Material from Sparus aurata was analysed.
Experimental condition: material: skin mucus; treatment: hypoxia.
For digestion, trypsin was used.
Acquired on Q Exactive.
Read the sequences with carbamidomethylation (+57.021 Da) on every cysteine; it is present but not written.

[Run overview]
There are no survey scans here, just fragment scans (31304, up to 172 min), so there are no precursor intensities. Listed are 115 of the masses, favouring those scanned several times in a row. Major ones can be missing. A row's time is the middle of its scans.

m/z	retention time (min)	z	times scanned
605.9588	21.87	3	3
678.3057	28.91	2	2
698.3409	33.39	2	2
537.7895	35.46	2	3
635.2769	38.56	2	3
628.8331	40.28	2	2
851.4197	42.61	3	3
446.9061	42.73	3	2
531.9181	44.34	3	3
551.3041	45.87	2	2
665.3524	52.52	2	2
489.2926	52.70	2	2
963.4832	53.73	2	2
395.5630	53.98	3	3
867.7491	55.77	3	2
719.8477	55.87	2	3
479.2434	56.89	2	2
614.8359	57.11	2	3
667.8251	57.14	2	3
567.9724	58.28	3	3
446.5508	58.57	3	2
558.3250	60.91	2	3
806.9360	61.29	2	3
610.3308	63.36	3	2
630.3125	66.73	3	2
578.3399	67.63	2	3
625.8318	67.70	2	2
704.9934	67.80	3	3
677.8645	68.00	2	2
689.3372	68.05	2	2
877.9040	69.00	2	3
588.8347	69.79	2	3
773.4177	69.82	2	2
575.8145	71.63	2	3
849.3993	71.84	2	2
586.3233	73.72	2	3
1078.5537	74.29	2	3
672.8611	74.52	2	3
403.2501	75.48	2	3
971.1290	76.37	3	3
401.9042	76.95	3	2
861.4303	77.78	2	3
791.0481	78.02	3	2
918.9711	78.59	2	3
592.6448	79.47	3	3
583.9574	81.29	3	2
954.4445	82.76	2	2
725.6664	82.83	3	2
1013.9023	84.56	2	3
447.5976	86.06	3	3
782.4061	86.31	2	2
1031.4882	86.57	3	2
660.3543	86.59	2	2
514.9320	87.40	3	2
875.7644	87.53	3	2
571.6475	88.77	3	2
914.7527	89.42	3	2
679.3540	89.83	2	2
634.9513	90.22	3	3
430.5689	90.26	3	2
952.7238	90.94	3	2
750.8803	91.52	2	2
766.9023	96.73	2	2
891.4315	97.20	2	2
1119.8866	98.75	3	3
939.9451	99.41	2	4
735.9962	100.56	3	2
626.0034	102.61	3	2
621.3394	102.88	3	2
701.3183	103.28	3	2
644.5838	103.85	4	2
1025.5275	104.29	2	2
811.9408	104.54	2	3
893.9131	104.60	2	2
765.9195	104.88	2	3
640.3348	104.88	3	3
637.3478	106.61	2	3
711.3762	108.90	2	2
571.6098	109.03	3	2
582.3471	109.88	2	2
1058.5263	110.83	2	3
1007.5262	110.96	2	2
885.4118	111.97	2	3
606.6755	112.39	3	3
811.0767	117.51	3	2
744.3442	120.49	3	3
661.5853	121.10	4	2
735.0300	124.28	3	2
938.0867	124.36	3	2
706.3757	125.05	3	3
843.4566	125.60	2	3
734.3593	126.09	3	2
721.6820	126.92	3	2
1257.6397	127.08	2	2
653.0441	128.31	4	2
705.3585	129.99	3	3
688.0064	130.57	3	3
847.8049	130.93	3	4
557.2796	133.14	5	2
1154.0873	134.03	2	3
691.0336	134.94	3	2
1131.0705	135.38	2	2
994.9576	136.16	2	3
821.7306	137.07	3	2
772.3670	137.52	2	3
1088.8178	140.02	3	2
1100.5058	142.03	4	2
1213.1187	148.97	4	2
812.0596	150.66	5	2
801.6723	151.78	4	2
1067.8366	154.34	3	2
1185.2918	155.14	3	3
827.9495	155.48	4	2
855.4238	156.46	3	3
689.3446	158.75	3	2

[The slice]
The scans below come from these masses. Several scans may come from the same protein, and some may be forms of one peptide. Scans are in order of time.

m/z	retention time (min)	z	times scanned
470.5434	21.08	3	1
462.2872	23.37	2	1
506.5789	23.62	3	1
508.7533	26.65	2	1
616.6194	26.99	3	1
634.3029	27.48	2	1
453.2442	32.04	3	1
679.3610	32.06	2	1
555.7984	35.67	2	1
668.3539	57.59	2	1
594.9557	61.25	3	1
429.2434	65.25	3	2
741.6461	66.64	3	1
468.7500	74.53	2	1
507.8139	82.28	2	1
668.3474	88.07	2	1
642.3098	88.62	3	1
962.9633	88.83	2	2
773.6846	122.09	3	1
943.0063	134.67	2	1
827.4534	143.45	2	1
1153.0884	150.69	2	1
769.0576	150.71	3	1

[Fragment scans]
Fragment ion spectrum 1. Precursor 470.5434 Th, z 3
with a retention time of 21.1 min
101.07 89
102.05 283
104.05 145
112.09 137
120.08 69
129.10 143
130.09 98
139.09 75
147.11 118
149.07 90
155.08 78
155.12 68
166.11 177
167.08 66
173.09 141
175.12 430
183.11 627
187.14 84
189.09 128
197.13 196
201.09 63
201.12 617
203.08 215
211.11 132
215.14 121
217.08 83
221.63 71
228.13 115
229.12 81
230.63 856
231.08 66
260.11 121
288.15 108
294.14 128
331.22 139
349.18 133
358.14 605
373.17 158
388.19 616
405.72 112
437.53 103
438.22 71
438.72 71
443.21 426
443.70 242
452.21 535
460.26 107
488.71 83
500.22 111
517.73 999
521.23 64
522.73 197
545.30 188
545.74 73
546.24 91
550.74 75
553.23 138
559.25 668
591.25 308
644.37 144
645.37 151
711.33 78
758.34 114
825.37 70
Explained peaks: 175.12 -> y1, 331.22 -> y2, 166.11 -> y2++, 460.26 -> y3, 230.63 -> y3++, 288.15 -> y4++, 388.19 -> y6++, 452.21 -> y7++, 517.73 -> y8++, 591.25 -> y9++, 229.12 -> b2, 221.63 -> y3-H2O++, 758.34 -> y6-NH3, 443.21 -> y7-H2O++, 443.70 -> y7-NH3++, 559.25 -> y9-CH4SO++, 211.11 -> b2-H2O, 358.14 -> b3-H2O, 102.05 -> a1, 201.12 -> a2, 173.09 -> AE-CO internal, 201.09 -> AE internal, 260.11 -> MQ internal, 101.07 -> Imm-Q, 104.05 -> Imm-M, 112.09 -> Imm-R-NH3
Suggested sequence: EVM[+15.9949]MQAEDERR
ID confidence: near certain, 99%
Not ruled out: none

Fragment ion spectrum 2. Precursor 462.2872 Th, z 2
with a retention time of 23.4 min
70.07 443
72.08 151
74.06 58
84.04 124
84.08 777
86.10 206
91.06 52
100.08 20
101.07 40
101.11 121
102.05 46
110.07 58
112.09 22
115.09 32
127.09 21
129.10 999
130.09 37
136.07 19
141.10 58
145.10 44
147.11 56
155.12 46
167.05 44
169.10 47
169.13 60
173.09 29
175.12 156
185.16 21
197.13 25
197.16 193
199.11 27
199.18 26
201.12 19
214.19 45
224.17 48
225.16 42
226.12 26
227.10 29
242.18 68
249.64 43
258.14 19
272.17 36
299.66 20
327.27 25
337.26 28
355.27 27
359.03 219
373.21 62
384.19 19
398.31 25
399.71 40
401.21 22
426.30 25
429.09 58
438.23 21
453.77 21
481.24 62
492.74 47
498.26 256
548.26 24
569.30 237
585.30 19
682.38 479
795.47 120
Explained peaks: 147.11 -> y1, 569.30 -> y4, 682.38 -> y5, 795.47 -> y6, 242.18 -> b2, 355.27 -> b3, 129.10 -> y1-H2O, 130.09 -> y1-NH3, 224.17 -> b2-H2O, 225.16 -> b2-NH3, 337.26 -> b3-H2O, 101.11 -> a1, 214.19 -> a2, 327.27 -> a3, 453.77 -> p-NH3++, 84.08 -> Imm-K-NH3, 86.10 -> Imm-L/I
Suggested sequence: KLLKM[+15.9949]FK
ID confidence: long shot, 35%
Not ruled out: none

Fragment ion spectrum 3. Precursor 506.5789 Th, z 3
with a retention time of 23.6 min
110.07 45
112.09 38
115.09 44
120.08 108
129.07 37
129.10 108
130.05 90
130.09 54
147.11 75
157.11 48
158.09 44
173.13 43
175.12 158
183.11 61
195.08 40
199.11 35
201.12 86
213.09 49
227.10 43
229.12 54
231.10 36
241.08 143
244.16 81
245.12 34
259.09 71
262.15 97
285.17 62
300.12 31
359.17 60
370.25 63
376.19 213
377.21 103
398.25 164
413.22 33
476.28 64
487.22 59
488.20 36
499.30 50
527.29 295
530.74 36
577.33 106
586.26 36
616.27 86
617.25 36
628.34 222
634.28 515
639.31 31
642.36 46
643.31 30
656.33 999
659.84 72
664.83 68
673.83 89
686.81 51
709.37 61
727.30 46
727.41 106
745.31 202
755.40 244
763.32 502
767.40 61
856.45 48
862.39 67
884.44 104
Explained peaks: 175.12 -> y1, 262.15 -> y2, 376.19 -> y3, 634.28 -> y5, 763.32 -> y6, 862.39 -> y7, 285.17 -> b2, 398.25 -> b3, 527.29 -> b4, 656.33 -> b5, 755.40 -> b6, 884.44 -> b7, 157.11 -> y1-H2O, 158.09 -> y1-NH3, 245.12 -> y2-NH3, 359.17 -> y3-NH3, 487.22 -> y4-H2O, 488.20 -> y4-NH3, 616.27 -> y5-H2O, 617.25 -> y5-NH3, 745.31 -> y6-H2O, 639.31 -> b5-NH3, 370.25 -> a3, 499.30 -> a4, 628.34 -> a5, 727.41 -> a6, 856.45 -> a7, 201.12 -> EV-CO internal, 229.12 -> EV internal, 231.10 -> EE-CO internal, 241.08 -> EE-H2O internal, 259.09 -> EE internal, 112.09 -> Imm-R-NH3
Suggested sequence: RQLEEVEEENSR
ID confidence: near certain, 99%
Not ruled out: none

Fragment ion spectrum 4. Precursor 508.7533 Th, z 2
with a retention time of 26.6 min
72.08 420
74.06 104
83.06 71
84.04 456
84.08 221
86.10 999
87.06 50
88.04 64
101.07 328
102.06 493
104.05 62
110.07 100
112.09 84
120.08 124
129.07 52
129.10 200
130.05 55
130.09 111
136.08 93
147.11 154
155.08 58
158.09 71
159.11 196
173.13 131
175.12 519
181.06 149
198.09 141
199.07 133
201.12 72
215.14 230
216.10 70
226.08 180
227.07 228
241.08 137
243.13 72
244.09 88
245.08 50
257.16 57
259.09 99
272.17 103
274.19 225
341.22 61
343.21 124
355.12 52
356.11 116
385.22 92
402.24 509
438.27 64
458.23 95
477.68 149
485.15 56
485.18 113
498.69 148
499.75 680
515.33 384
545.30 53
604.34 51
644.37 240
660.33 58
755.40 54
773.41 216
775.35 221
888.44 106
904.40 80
Explained peaks: 175.12 -> y1, 274.19 -> y2, 402.24 -> y3, 515.33 -> y4, 644.37 -> y5, 773.41 -> y6, 888.44 -> y7, 244.09 -> b2, 158.09 -> y1-NH3, 257.16 -> y2-NH3, 385.22 -> y3-NH3, 755.40 -> y6-H2O, 226.08 -> b2-H2O, 227.07 -> b2-NH3, 355.12 -> b3-H2O, 356.11 -> b3-NH3, 485.15 -> b4-NH3, 101.07 -> a1, 216.10 -> a2, 499.75 -> p-H2O++, 215.14 -> EI-CO internal, 241.08 -> EE-H2O internal, 243.13 -> EI internal, 245.08 -> DE internal, 259.09 -> EE internal, 341.22 -> IQV internal, 72.08 -> Imm-V, 84.04 -> Imm-E-H2O, 86.10 -> Imm-L/I, 88.04 -> Imm-D, 102.06 -> Imm-E, 112.09 -> Imm-R-NH3
Suggested sequence: QDEEIQVR
ID confidence: near certain, 99%
Not ruled out: none

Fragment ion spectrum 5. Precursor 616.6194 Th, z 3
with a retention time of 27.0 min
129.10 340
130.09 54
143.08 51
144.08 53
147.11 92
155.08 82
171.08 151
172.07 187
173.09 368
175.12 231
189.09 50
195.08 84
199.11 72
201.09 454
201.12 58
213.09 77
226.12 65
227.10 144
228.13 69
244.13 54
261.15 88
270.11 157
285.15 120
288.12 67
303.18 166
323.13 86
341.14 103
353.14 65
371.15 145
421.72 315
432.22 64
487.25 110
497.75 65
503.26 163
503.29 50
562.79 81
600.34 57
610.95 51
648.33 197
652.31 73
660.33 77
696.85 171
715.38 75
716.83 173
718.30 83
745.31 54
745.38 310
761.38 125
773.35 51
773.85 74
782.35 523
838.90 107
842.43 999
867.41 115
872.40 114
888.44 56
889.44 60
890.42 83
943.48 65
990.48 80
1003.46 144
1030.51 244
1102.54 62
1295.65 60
Explained peaks: 147.11 -> y1, 503.29 -> y4, 761.38 -> y6, 890.42 -> y7, 652.31 -> y10++, 716.83 -> y11++, 782.35 -> y12++, 838.90 -> y13++, 867.41 -> y14++, 172.07 -> b2, 285.15 -> b3, 129.10 -> y1-H2O, 130.09 -> y1-NH3, 201.12 -> y2-NH3, 773.35 -> y12-H2O++, 773.85 -> y12-NH3++, 144.08 -> a2, 610.95 -> p-NH3+++
Suggested sequence: NGLMERQEEEEERAK
ID confidence: very likely, 90%
Not ruled out: none
Looks chimeric with: AESTPEIAEQR, 2+, precursor 615.80. Ions: 175.12 -> y1, 201.09 -> b2, 288.12 -> b3, 303.18 -> y2, 432.22 -> y3, 503.26 -> y4, 745.38 -> y6, 842.43 -> y7, 943.48 -> y8, 1030.51 -> y9

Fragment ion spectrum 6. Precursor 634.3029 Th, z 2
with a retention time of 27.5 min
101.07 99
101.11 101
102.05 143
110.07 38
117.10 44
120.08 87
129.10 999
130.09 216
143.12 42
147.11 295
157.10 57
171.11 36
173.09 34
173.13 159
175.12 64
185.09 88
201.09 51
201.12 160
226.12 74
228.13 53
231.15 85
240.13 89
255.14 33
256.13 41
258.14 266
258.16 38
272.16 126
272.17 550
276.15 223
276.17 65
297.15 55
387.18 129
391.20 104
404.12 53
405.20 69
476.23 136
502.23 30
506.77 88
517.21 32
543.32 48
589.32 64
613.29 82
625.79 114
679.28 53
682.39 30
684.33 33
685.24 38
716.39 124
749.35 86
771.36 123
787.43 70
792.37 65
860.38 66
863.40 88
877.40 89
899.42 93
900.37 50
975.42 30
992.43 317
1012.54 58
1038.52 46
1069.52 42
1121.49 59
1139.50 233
Explained peaks: 147.11 -> y1, 276.15 -> y2, 405.20 -> y3, 476.23 -> y4, 589.32 -> y5, 749.35 -> y6, 877.40 -> y7, 1139.50 -> y9, 276.17 -> b2, 391.20 -> b3, 679.28 -> b5, 792.37 -> b6, 863.40 -> b7, 1121.49 -> b9, 129.10 -> y1-H2O, 130.09 -> y1-NH3, 258.14 -> y2-H2O, 387.18 -> y3-H2O, 860.38 -> y7-NH3, 258.16 -> b2-H2O, 502.23 -> b4-NH3, 975.42 -> b8-NH3, 101.11 -> a1, 625.79 -> p-NH3++, 173.09 -> AE-CO internal, 201.09 -> AE internal, 404.12 -> DQC internal, 517.21 -> DQCL internal, 101.07 -> Imm-Q, 102.05 -> Imm-E, 120.08 -> Imm-F
Suggested sequence: KFDQCLAEEK
ID confidence: near certain, 99%
Not ruled out: none
Looks chimeric with: SPAPQAPGGSSALK, 2+, precursor 634.34. Ions: 185.09 -> b2, 256.13 -> b3, 716.39 -> y8, 787.43 -> y9, 1012.54 -> y11

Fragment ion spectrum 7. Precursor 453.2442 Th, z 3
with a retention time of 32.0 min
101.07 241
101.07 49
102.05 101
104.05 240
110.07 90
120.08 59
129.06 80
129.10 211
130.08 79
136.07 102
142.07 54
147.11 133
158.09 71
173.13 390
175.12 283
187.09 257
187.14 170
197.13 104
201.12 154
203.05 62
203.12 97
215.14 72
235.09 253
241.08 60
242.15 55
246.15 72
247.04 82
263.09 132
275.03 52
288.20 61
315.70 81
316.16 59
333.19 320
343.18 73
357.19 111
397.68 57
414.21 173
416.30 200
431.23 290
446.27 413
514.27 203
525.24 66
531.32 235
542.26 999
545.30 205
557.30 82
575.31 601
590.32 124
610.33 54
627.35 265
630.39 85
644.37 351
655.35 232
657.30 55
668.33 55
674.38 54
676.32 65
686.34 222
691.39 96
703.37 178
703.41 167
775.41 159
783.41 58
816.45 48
Explained peaks: 175.12 -> y1, 246.15 -> y2, 333.19 -> y3, 446.27 -> y4, 575.31 -> y5, 703.37 -> y6, 816.45 -> y7, 357.19 -> b3, 414.21 -> b4, 542.26 -> b5, 655.35 -> b6, 783.41 -> b7, 158.09 -> y1-NH3, 316.16 -> y3-NH3, 557.30 -> y5-H2O, 686.34 -> y6-NH3, 343.18 -> y6-H2O++, 525.24 -> b5-NH3, 514.27 -> a5, 627.35 -> a6, 101.07 -> Imm-Q, 102.05 -> Imm-E
Suggested sequence: RAEGQLQELSAR
ID confidence: near certain, 99%
Not ruled out: none

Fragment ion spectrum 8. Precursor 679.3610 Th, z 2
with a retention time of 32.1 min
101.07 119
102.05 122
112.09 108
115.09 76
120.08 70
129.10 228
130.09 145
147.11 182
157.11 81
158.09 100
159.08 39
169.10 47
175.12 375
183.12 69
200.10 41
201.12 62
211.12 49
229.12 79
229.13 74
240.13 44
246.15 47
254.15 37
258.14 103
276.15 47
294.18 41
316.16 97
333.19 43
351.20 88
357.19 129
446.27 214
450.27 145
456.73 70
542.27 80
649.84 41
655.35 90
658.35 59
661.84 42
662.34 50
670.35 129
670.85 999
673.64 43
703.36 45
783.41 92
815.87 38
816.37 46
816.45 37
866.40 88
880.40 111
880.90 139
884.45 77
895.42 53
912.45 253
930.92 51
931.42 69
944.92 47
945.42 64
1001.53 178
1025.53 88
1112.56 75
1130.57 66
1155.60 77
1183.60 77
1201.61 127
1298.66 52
Same neutral mass as scan 7, at another charge and at about the same time. The peaks in common include that scan's b6, b7, y1, y2, y3, y4, y6 and y7.
Explained peaks: 175.12 -> y1, 246.15 -> y2, 333.19 -> y3, 446.27 -> y4, 703.36 -> y6, 816.45 -> y7, 1001.53 -> y9, 1130.57 -> y10, 1201.61 -> y11, 357.19 -> b3, 542.27 -> b5, 655.35 -> b6, 783.41 -> b7, 912.45 -> b8, 456.73 -> b8++, 1025.53 -> b9, 1112.56 -> b10, 1183.60 -> b11, 157.11 -> y1-H2O, 158.09 -> y1-NH3, 229.13 -> y2-NH3, 316.16 -> y3-NH3, 211.12 -> b2-NH3, 895.42 -> b8-NH3, 884.45 -> a8, 1155.60 -> a11, 670.35 -> p-H2O++, 670.85 -> p-NH3++, 159.08 -> SA internal, 201.12 -> LS internal, 101.07 -> Imm-Q, 102.05 -> Imm-E, 112.09 -> Imm-R-NH3
Suggested sequence: RAEGQLQELSAR
ID confidence: near certain, 99%
Not ruled out: none

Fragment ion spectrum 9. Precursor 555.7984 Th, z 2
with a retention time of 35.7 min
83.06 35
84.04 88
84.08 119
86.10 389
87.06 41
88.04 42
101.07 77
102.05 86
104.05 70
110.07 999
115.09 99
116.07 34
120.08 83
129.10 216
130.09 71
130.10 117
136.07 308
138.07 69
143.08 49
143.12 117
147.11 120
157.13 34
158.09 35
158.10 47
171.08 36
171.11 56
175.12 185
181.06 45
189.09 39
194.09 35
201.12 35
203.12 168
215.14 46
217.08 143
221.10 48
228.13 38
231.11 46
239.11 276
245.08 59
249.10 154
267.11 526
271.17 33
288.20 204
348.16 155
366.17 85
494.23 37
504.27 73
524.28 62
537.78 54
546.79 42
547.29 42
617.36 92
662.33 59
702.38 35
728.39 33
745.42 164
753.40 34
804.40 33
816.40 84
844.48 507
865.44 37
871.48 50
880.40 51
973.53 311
Explained peaks: 175.12 -> y1, 288.20 -> y2, 504.27 -> y4, 617.36 -> y5, 745.42 -> y6, 844.48 -> y7, 973.53 -> y8, 267.11 -> b2, 366.17 -> b3, 494.23 -> b4, 158.09 -> y1-NH3, 271.17 -> y2-NH3, 728.39 -> y6-NH3, 249.10 -> b2-H2O, 348.16 -> b3-H2O, 239.11 -> a2, 546.79 -> p-H2O++, 547.29 -> p-NH3++, 189.09 -> SE-CO internal, 201.12 -> LS internal, 217.08 -> SE internal, 228.13 -> VQ internal, 84.04 -> Imm-E-H2O, 86.10 -> Imm-L/I, 101.07 -> Imm-Q, 102.05 -> Imm-E, 110.07 -> Imm-H
Suggested sequence: HEVQLSELR
ID confidence: near certain, 99%
Not ruled out: none

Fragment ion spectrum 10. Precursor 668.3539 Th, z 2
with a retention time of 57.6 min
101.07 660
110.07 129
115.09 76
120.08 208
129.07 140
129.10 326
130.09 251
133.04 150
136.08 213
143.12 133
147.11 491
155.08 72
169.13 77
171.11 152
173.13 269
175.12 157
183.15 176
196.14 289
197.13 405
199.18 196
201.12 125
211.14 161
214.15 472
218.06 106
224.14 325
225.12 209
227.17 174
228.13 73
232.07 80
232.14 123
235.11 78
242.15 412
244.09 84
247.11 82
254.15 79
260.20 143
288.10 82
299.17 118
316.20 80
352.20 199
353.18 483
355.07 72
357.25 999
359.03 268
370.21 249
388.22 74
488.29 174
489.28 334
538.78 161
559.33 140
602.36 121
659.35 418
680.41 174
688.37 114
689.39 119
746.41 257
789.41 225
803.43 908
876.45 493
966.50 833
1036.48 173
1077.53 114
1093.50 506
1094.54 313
Explained peaks: 175.12 -> y1, 232.14 -> y2, 489.28 -> y5, 602.36 -> y6, 689.39 -> y7, 746.41 -> y8, 803.43 -> y9, 966.50 -> y10, 242.15 -> b2, 370.21 -> b3, 1077.53 -> y11-NH3, 538.78 -> y11-H2O++, 224.14 -> b2-H2O, 225.12 -> b2-NH3, 352.20 -> b3-H2O, 353.18 -> b3-NH3, 101.07 -> a1, 214.15 -> a2, 659.35 -> p-H2O++, 143.12 -> IG-CO internal, 171.11 -> IG internal, 173.13 -> SI-CO internal, 201.12 -> SI internal, 136.08 -> Imm-Y
Suggested sequence: QLQYGGSIGTVGR
ID confidence: near certain, 99%
Not ruled out: none
Looks chimeric with: AGLGCSTEAMPIK, 2+, precursor 667.82. Ions: 129.07 -> b2, 147.11 -> y1, 260.20 -> y2, 299.17 -> b4, 357.25 -> y3, 488.29 -> y4, 559.33 -> y5, 688.37 -> y6, 789.41 -> y7, 876.45 -> y8, 1036.48 -> y9, 1093.50 -> y10

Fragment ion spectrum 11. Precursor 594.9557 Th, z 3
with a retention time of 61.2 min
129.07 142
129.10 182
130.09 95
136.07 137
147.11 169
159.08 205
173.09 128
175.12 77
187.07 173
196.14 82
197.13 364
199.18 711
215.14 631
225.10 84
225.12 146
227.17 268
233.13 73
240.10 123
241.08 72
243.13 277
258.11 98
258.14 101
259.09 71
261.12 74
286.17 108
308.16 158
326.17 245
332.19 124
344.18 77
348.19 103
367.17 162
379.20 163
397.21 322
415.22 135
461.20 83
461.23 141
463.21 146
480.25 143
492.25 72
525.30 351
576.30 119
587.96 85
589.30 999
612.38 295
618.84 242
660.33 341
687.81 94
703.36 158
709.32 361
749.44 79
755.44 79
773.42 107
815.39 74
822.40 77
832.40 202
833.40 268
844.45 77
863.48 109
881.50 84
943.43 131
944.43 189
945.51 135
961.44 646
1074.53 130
Explained peaks: 147.11 -> y1, 348.19 -> y3, 463.21 -> y4, 576.30 -> y5, 833.40 -> y7, 225.10 -> b2, 367.17 -> b4, 480.25 -> b5, 709.32 -> b7, 822.40 -> b8, 129.10 -> y1-H2O, 130.09 -> y1-NH3, 815.39 -> y7-H2O, 944.43 -> y8-NH3
Suggested sequence: HSAAIDNLQEQLDNSK
ID confidence: very likely, 90%
Not ruled out: none

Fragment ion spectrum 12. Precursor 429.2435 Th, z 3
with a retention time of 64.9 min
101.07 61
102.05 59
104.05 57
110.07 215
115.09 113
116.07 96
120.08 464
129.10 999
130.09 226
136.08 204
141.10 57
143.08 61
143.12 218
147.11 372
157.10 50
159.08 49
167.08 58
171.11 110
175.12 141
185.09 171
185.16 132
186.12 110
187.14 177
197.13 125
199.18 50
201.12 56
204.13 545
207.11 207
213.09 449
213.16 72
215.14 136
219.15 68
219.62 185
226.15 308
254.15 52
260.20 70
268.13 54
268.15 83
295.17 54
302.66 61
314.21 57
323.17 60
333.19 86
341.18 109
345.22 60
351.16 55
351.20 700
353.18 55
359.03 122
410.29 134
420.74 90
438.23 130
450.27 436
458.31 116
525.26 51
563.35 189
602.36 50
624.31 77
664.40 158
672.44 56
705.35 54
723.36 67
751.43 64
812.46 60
Explained peaks: no assignments
Suggested sequence: unassigned

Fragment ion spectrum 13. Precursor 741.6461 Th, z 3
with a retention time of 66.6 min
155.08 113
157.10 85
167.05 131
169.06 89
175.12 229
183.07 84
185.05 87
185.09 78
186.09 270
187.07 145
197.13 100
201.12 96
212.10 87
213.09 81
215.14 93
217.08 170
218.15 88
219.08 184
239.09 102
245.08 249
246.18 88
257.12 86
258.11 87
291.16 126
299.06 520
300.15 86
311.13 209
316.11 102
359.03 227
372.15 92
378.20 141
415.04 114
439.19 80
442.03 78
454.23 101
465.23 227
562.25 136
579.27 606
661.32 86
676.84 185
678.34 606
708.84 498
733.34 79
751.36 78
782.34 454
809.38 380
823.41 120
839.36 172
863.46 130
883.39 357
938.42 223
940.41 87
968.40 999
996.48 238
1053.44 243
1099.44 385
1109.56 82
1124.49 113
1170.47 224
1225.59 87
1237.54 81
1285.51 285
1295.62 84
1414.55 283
Explained peaks: 291.16 -> y3, 378.20 -> y4, 465.23 -> y5, 579.27 -> y6, 678.34 -> y7, 809.38 -> y8, 938.42 -> y9, 1053.44 -> y10, 1124.49 -> y11, 183.07 -> b2, 311.13 -> b3, 439.19 -> b4, 839.36 -> b7, 968.40 -> b8, 1099.44 -> b9, 1170.47 -> b10, 1285.51 -> b11, 1414.55 -> b12, 562.25 -> y6-NH3, 661.32 -> y7-NH3, 155.08 -> a2, 187.07 -> AD internal, 217.08 -> DE-CO internal, 245.08 -> DE internal, 257.12 -> QQ internal, 258.11 -> QE internal, 316.11 -> ADE internal
Suggested sequence: [-17.0265]-QAQQERDEMADEMVNSSSGK
ID confidence: near certain, 99%
Not ruled out: none

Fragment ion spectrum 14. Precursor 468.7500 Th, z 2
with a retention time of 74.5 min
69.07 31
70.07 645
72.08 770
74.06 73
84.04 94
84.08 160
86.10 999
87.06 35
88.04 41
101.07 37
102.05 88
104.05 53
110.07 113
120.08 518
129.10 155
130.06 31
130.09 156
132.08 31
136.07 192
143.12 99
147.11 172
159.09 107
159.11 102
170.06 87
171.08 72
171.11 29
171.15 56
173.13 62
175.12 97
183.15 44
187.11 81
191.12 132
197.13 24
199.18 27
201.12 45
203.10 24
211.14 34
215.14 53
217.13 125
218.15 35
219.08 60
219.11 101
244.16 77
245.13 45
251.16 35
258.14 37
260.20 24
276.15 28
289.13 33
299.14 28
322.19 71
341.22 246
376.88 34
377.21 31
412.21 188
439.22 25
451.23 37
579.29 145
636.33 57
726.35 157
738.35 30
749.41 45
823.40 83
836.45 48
Explained peaks: 175.12 -> y1, 322.19 -> y2, 451.23 -> y3, 579.29 -> y4, 726.35 -> y5, 823.40 -> y6, 412.21 -> y6++, 211.14 -> b2, 183.15 -> a2, 217.13 -> PF-CO internal, 245.13 -> PF internal, 70.07 -> Imm-P, 84.04 -> Imm-E-H2O, 86.10 -> Imm-L/I, 101.07 -> Imm-Q, 102.05 -> Imm-E, 120.08 -> Imm-F
Suggested sequence: IPFQEFR
ID confidence: near certain, 99%
Not ruled out: none

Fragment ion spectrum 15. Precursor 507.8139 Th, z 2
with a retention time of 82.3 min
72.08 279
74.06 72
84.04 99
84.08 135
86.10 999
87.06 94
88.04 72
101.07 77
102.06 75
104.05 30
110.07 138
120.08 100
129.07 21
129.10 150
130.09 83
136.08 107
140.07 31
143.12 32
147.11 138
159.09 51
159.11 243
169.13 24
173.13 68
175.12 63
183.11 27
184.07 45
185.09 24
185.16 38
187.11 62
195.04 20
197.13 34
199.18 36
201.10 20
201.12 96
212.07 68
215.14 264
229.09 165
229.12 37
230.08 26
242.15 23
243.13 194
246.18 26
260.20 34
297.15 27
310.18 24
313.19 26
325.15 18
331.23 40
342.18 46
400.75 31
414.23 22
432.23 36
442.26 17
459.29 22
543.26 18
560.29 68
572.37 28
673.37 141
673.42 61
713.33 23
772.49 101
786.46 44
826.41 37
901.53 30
Explained peaks: 147.11 -> y1, 260.20 -> y2, 331.23 -> y3, 459.29 -> y4, 572.37 -> y5, 673.42 -> y6, 772.49 -> y7, 901.53 -> y8, 243.13 -> b2, 129.10 -> y1-H2O, 130.09 -> y1-NH3, 442.26 -> y4-NH3, 215.14 -> a2, 173.13 -> VT-CO internal, 183.11 -> VT-H2O internal, 201.12 -> VT internal, 229.12 -> EV internal, 242.15 -> LQ internal, 313.19 -> LQA internal, 414.23 -> TLQA internal, 72.08 -> Imm-V, 74.06 -> Imm-T, 84.04 -> Imm-E-H2O, 84.08 -> Imm-K-NH3, 86.10 -> Imm-L/I, 101.07 -> Imm-Q, 102.06 -> Imm-E
Suggested sequence: LEVTLQALK
ID confidence: near certain, 99%
Not ruled out: none
Looks chimeric with: NNILQAWR, 2+, precursor 507.78. Ions: 175.12 -> y1, 229.09 -> b2, 342.18 -> b3, 432.23 -> y3, 560.29 -> y4, 673.37 -> y5, 786.46 -> y6

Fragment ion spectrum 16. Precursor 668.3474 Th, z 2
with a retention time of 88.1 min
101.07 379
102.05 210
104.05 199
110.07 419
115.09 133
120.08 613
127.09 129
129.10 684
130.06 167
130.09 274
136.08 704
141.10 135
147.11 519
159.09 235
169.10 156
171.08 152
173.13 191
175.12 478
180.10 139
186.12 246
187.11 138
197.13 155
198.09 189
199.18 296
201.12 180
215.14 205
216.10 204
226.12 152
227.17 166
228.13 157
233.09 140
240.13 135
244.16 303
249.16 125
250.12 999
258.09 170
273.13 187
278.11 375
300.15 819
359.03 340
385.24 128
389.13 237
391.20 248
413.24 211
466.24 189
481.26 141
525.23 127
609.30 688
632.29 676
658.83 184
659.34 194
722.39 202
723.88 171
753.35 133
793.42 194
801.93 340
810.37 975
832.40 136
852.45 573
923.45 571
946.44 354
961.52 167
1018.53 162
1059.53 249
Explained peaks: 175.12 -> y1, 466.24 -> y3, 753.35 -> y6, 810.37 -> y7, 923.45 -> y8, 300.15 -> b3, 413.24 -> b4, 1018.53 -> y9-H2O, 385.24 -> a4, 659.34 -> p-H2O++, 101.07 -> Imm-Q, 136.08 -> Imm-Y
Suggested sequence: ADLLLGTADQYR
ID confidence: near certain, 99%
Not ruled out: none
Looks chimeric with: NYINSLPCMPK, 2+, precursor 668.83. Ions: 147.11 -> y1, 244.16 -> y2, 278.11 -> b2, 391.20 -> b3, 632.29 -> y5, 832.40 -> y7, 946.44 -> y8, 1059.53 -> y9

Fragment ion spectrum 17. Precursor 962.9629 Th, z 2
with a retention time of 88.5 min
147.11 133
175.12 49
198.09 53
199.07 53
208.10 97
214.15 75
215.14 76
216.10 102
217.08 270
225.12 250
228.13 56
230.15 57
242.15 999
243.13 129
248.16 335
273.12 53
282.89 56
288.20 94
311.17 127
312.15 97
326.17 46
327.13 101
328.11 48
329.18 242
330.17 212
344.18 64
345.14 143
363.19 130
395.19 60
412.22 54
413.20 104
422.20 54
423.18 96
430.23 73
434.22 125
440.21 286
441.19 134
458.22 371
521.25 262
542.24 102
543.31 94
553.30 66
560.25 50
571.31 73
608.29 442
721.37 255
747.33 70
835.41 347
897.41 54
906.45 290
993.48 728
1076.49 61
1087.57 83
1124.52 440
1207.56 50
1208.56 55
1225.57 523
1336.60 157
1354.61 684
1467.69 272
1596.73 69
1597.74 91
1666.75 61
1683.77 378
Explained peaks: 147.11 -> y1, 248.16 -> y2, 363.19 -> y3, 434.22 -> y4, 521.25 -> y5, 608.29 -> y6, 721.37 -> y7, 835.41 -> y8, 906.45 -> y9, 993.48 -> y10, 1124.52 -> y11, 1225.57 -> y12, 1354.61 -> y13, 1467.69 -> y14, 1596.73 -> y15, 1683.77 -> y16, 242.15 -> b2, 329.18 -> b3, 458.22 -> b4, 571.31 -> b5, 230.15 -> y2-H2O, 1207.56 -> y12-H2O, 1336.60 -> y13-H2O, 1666.75 -> y16-NH3, 897.41 -> y17-H2O++, 225.12 -> b2-NH3, 311.17 -> b3-H2O, 312.15 -> b3-NH3, 440.21 -> b4-H2O, 441.19 -> b4-NH3, 553.30 -> b5-H2O, 214.15 -> a2, 430.23 -> a4, 543.31 -> a5, 198.09 -> QS-H2O internal, 199.07 -> SE-H2O internal, 215.14 -> EI-CO internal, 216.10 -> QS internal, 217.08 -> SE internal, 228.13 -> NL internal, 243.13 -> EI internal, 273.12 -> SAN internal, 326.17 -> IET-H2O internal, 327.13 -> QSE-H2O internal, 330.17 -> SEI internal, 344.18 -> IET internal, 345.14 -> QSE internal, 1208.56 -> y12-H2O iso1, 1597.74 -> y15 iso1
Suggested sequence: LQSEIETMSANLSSADTK
ID confidence: near certain, 99%
Not ruled out: none

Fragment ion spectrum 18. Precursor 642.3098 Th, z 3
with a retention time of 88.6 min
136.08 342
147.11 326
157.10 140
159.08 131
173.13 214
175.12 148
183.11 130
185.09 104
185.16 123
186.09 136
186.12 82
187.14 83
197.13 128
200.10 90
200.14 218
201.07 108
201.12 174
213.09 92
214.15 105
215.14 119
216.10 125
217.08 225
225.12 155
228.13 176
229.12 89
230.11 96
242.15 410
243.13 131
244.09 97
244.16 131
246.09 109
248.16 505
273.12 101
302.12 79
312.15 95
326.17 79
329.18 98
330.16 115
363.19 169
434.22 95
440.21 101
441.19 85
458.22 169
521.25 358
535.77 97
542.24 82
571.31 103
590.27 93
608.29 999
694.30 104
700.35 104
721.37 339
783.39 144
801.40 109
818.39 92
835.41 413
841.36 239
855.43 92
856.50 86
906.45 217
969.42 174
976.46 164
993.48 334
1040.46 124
The same neutral mass as scan 17, at another charge and at about the same time. The peaks in common include that scan's y3, y4, y5, y6, y7, y8, y9 and y10.
Explained peaks: 147.11 -> y1, 248.16 -> y2, 363.19 -> y3, 434.22 -> y4, 521.25 -> y5, 608.29 -> y6, 721.37 -> y7, 835.41 -> y8, 906.45 -> y9, 993.48 -> y10, 242.15 -> b2, 329.18 -> b3, 458.22 -> b4, 571.31 -> b5, 700.35 -> b6, 801.40 -> b7, 590.27 -> y6-H2O, 818.39 -> y8-NH3, 976.46 -> y10-NH3, 225.12 -> b2-NH3, 312.15 -> b3-NH3, 440.21 -> b4-H2O, 441.19 -> b4-NH3, 783.39 -> b7-H2O, 214.15 -> a2, 159.08 -> SA internal, 173.13 -> LS-CO internal, 183.11 -> LS-H2O internal, 186.09 -> AN internal, 200.14 -> NL-CO internal, 201.12 -> LS internal, 215.14 -> EI-CO internal, 216.10 -> QS internal, 217.08 -> SE internal, 228.13 -> NL internal, 243.13 -> EI internal, 273.12 -> SAN internal, 330.16 -> SEI internal
Suggested sequence: LQSEIETMSANLSSADTK
ID confidence: near certain, 99%
Not ruled out: none

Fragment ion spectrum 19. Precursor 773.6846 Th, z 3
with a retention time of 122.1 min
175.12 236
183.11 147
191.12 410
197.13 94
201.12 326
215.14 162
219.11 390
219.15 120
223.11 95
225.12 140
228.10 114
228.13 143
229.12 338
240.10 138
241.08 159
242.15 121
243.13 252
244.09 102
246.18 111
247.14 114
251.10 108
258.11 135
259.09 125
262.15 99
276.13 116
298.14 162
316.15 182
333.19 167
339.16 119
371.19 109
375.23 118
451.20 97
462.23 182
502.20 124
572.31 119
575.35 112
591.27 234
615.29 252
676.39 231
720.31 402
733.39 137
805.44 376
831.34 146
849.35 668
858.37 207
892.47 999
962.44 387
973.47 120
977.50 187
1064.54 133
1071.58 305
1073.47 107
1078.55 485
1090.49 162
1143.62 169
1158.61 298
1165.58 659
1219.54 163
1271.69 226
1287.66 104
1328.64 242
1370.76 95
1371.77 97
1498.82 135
Explained peaks: 175.12 -> y1, 333.19 -> y3, 462.23 -> y4, 591.27 -> y5, 720.31 -> y6, 849.35 -> y7, 962.44 -> y8, 1090.49 -> y9, 1219.54 -> y10, 502.20 -> b4, 615.29 -> b5, 858.37 -> b7, 223.11 -> y4-NH3++, 831.34 -> y7-H2O, 1073.47 -> y9-NH3, 371.19 -> EQL internal
Suggested sequence: MQQNIQDLEEQLEEEESAR
ID confidence: near certain, 99%
Not ruled out: none
Looks chimeric with: LDSASAFQGAVISPHYDSLLVK, 3+, precursor 773.41. Ions: 229.12 -> b2, 246.18 -> y2, 316.15 -> b3, 1071.58 -> y9, 1158.61 -> y10, 1271.69 -> y11, 1370.76 -> y12, 1498.82 -> y14

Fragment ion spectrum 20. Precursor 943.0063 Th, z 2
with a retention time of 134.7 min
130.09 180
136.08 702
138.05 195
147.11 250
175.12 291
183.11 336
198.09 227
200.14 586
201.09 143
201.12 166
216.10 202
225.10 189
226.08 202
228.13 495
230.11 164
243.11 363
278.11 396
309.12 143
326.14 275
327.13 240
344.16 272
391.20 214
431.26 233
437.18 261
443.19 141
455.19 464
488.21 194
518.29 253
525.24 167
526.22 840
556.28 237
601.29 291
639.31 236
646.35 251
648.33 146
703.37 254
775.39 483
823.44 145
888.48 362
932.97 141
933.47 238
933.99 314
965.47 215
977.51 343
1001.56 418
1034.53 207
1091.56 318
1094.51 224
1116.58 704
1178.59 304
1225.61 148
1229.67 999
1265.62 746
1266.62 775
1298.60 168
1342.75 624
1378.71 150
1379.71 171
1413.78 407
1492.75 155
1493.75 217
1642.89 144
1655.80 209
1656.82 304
Explained peaks: 147.11 -> y1, 431.26 -> y4, 518.29 -> y5, 646.35 -> y6, 775.39 -> y7, 888.48 -> y8, 1001.56 -> y9, 1116.58 -> y10, 1229.67 -> y11, 1342.75 -> y12, 1413.78 -> y13, 1642.89 -> y15, 243.11 -> b2, 344.16 -> b3, 130.09 -> y1-NH3, 225.10 -> b2-H2O, 226.08 -> b2-NH3, 326.14 -> b3-H2O, 327.13 -> b3-NH3, 455.19 -> b4-NH3, 525.24 -> b5-H2O, 526.22 -> b5-NH3, 639.31 -> b6-NH3, 1493.75 -> b14-H2O, 933.99 -> p-H2O++, 198.09 -> NT-H2O internal, 216.10 -> NT internal, 230.11 -> TQ internal
Suggested sequence: QNTQAILDLLEQSGQVK
ID confidence: near certain, 99%
Not ruled out: none
Looks chimeric with: QVYNLSSGGPGPGLSFFR, 2+, precursor 941.98. Ions: 175.12 -> y1, 228.13 -> b2, 391.20 -> b3, 556.28 -> y4, 823.44 -> y7, 977.51 -> y9, 1034.53 -> y10, 1091.56 -> y11, 1178.59 -> y12, 1265.62 -> y13, 1378.71 -> y14, 1492.75 -> y15, 1655.80 -> y16

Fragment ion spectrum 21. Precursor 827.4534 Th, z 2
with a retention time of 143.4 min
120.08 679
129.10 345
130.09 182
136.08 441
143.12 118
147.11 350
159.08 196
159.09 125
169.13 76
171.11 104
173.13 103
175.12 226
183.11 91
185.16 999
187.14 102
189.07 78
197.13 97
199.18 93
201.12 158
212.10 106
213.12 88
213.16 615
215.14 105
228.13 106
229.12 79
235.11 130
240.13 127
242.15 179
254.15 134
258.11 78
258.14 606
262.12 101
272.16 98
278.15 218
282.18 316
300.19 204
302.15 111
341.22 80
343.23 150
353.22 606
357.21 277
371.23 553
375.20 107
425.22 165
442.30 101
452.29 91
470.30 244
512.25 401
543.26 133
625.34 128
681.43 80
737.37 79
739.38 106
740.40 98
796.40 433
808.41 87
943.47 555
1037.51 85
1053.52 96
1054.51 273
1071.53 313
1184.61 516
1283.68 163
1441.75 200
Explained peaks: 147.11 -> y1, 278.15 -> y2, 425.22 -> y3, 512.25 -> y4, 625.34 -> y5, 739.38 -> y6, 796.40 -> y7, 943.47 -> y8, 1071.53 -> y9, 1184.61 -> y10, 1283.68 -> y11, 1441.75 -> y13, 213.16 -> b2, 300.19 -> b3, 371.23 -> b4, 470.30 -> b5, 129.10 -> y1-H2O, 130.09 -> y1-NH3, 1053.52 -> y9-H2O, 1054.51 -> y9-NH3, 282.18 -> b3-H2O, 353.22 -> b4-H2O, 452.29 -> b5-H2O, 185.16 -> a2, 343.23 -> a4, 442.30 -> a5, 143.12 -> AV-CO internal, 159.08 -> SA internal, 171.11 -> AV internal, 173.13 -> IS-CO internal, 183.11 -> IS-H2O internal, 201.12 -> IS internal, 228.13 -> NI internal, 235.11 -> SF internal, 240.13 -> SAV-H2O internal, 242.15 -> LQ internal, 254.15 -> ISA-H2O internal, 258.14 -> SAV internal, 272.16 -> ISA internal, 341.22 -> VLQ internal, 120.08 -> Imm-F
Suggested sequence: VISAVLQFGNISFMK
ID confidence: near certain, 99%
Not ruled out: none

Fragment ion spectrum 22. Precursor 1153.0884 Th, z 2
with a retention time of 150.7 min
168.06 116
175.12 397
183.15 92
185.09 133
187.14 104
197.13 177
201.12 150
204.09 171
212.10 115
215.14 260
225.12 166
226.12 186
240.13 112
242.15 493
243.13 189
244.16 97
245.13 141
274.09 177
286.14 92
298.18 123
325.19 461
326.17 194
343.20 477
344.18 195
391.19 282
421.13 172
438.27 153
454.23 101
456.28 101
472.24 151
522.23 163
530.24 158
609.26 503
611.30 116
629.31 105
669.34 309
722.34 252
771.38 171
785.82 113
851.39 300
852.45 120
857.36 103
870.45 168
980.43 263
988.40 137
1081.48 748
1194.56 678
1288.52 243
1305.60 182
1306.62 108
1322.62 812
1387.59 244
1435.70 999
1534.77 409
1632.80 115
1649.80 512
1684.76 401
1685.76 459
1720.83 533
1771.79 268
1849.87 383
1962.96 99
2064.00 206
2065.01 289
Explained peaks: 175.12 -> y1, 391.19 -> y3, 522.23 -> y4, 609.26 -> y5, 722.34 -> y6, 851.39 -> y7, 980.43 -> y8, 1081.48 -> y9, 1194.56 -> y10, 1322.62 -> y11, 1435.70 -> y12, 1534.77 -> y13, 1649.80 -> y14, 1720.83 -> y15, 1849.87 -> y16, 1962.96 -> y17, 2064.00 -> y18, 242.15 -> b2, 343.20 -> b3, 456.28 -> b4, 771.38 -> b7, 870.45 -> b8, 1305.60 -> y11-NH3, 225.12 -> b2-NH3, 325.19 -> b3-H2O, 326.17 -> b3-NH3, 438.27 -> b4-H2O, 852.45 -> b8-H2O, 187.14 -> TL-CO internal, 197.13 -> TL-H2O internal, 201.12 -> LS internal, 215.14 -> TL internal, 243.13 -> LE internal, 286.14 -> ADV internal, 344.18 -> TLE internal, 472.24 -> QTLE internal, 2065.01 -> y18 iso1
Suggested sequence: IQTLEADVLQLTEELSMSER
ID confidence: near certain, 99%
Not ruled out: none

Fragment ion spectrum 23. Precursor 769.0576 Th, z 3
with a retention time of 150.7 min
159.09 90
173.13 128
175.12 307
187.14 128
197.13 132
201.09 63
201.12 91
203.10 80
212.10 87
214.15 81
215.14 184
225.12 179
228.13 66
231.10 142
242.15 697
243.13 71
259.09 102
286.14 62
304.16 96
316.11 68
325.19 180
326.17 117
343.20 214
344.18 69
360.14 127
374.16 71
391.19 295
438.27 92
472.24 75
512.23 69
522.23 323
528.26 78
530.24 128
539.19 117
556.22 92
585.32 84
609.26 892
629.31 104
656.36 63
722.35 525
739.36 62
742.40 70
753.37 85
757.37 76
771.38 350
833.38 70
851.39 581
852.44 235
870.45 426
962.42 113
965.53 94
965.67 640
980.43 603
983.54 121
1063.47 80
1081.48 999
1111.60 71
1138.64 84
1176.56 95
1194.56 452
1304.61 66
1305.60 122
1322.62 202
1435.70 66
The same neutral mass as scan 22, in a different charge state and at about the same time. The peaks in common include that scan's y5, y6, y7, y8, y9, y10, y11 and y12.
Explained peaks: 175.12 -> y1, 304.16 -> y2, 391.19 -> y3, 522.23 -> y4, 609.26 -> y5, 722.35 -> y6, 851.39 -> y7, 980.43 -> y8, 1081.48 -> y9, 1194.56 -> y10, 1322.62 -> y11, 1435.70 -> y12, 242.15 -> b2, 343.20 -> b3, 585.32 -> b5, 771.38 -> b7, 870.45 -> b8, 983.54 -> b9, 1111.60 -> b10, 374.16 -> y3-NH3, 833.38 -> y7-H2O, 962.42 -> y8-H2O, 1063.47 -> y9-H2O, 1176.56 -> y10-H2O, 1304.61 -> y11-H2O, 1305.60 -> y11-NH3, 225.12 -> b2-NH3, 325.19 -> b3-H2O, 326.17 -> b3-NH3, 438.27 -> b4-H2O, 753.37 -> b7-H2O, 852.44 -> b8-H2O, 965.53 -> b9-H2O, 214.15 -> a2, 173.13 -> LS-CO internal, 187.14 -> TL-CO internal, 197.13 -> TL-H2O internal, 201.09 -> EA internal, 201.12 -> LS internal, 203.10 -> TE-CO internal, 215.14 -> TL internal, 231.10 -> TE internal, 243.13 -> LE internal, 259.09 -> EE internal, 286.14 -> ADV internal, 316.11 -> EAD internal, 344.18 -> TLE internal, 360.14 -> TEE internal, 472.24 -> QTLE internal
Suggested sequence: IQTLEADVLQLTEELSMSER
ID confidence: near certain, 99%
Not ruled out: none

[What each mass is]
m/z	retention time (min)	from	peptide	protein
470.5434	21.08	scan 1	EVM[+15.9949]MQAEDERR	myh14
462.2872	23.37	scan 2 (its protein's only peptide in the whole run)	KLLKM[+15.9949]FK (only a guess)	GPR183, if the peptide is right (rests on one peptide)
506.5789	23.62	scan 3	RQLEEVEEENSR	myh14
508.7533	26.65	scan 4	QDEEIQVR	myh14
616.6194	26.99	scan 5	NGLMERQEEEEERAK	myh14
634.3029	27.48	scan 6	KFDQCLAEEK	myh14
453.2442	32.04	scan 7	RAEGQLQELSAR	myh14
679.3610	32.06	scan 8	RAEGQLQELSAR	myh14
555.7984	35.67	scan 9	HEVQLSELR	myh14
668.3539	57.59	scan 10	QLQYGGSIGTVGR	TOLLIP
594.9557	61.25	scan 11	HSAAIDNLQEQLDNSK	myh14
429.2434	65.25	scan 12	no label	-
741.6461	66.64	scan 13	[-17.0265]-QAQQERDEMADEMVNSSSGK	myh14
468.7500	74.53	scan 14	IPFQEFR	myh14
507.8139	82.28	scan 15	LEVTLQALK	myh14
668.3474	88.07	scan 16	ADLLLGTADQYR	myh14
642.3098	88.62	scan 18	LQSEIETMSANLSSADTK	myh14
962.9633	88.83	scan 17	LQSEIETMSANLSSADTK	myh14
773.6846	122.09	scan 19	MQQNIQDLEEQLEEEESAR	myh14
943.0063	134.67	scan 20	QNTQAILDLLEQSGQVK	GSDME
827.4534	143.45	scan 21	VISAVLQFGNISFMK	myh14
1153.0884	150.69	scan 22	IQTLEADVLQLTEELSMSER	myh14
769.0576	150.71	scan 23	IQTLEADVLQLTEELSMSER	myh14

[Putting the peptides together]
- Scans 1, 3, 4, 5, 6, 7, 8, 9, 11, 13, 14, 15, 16, 17, 18, 19, 21, 22 and 23: 16 peptides of Myosin-10-like (myh14, A0A671X426). These scans cover residues 314-325, 366-380, 763-769, 894-901, 992-1010, 1234-1242, 1245-1260, 1300-1311, 1329-1346, 1390-1404, 1496-1505, 1609-1617, 1726-1745, 1749-1768, 1897-1907 and 1928-1939 of its 2039 residues.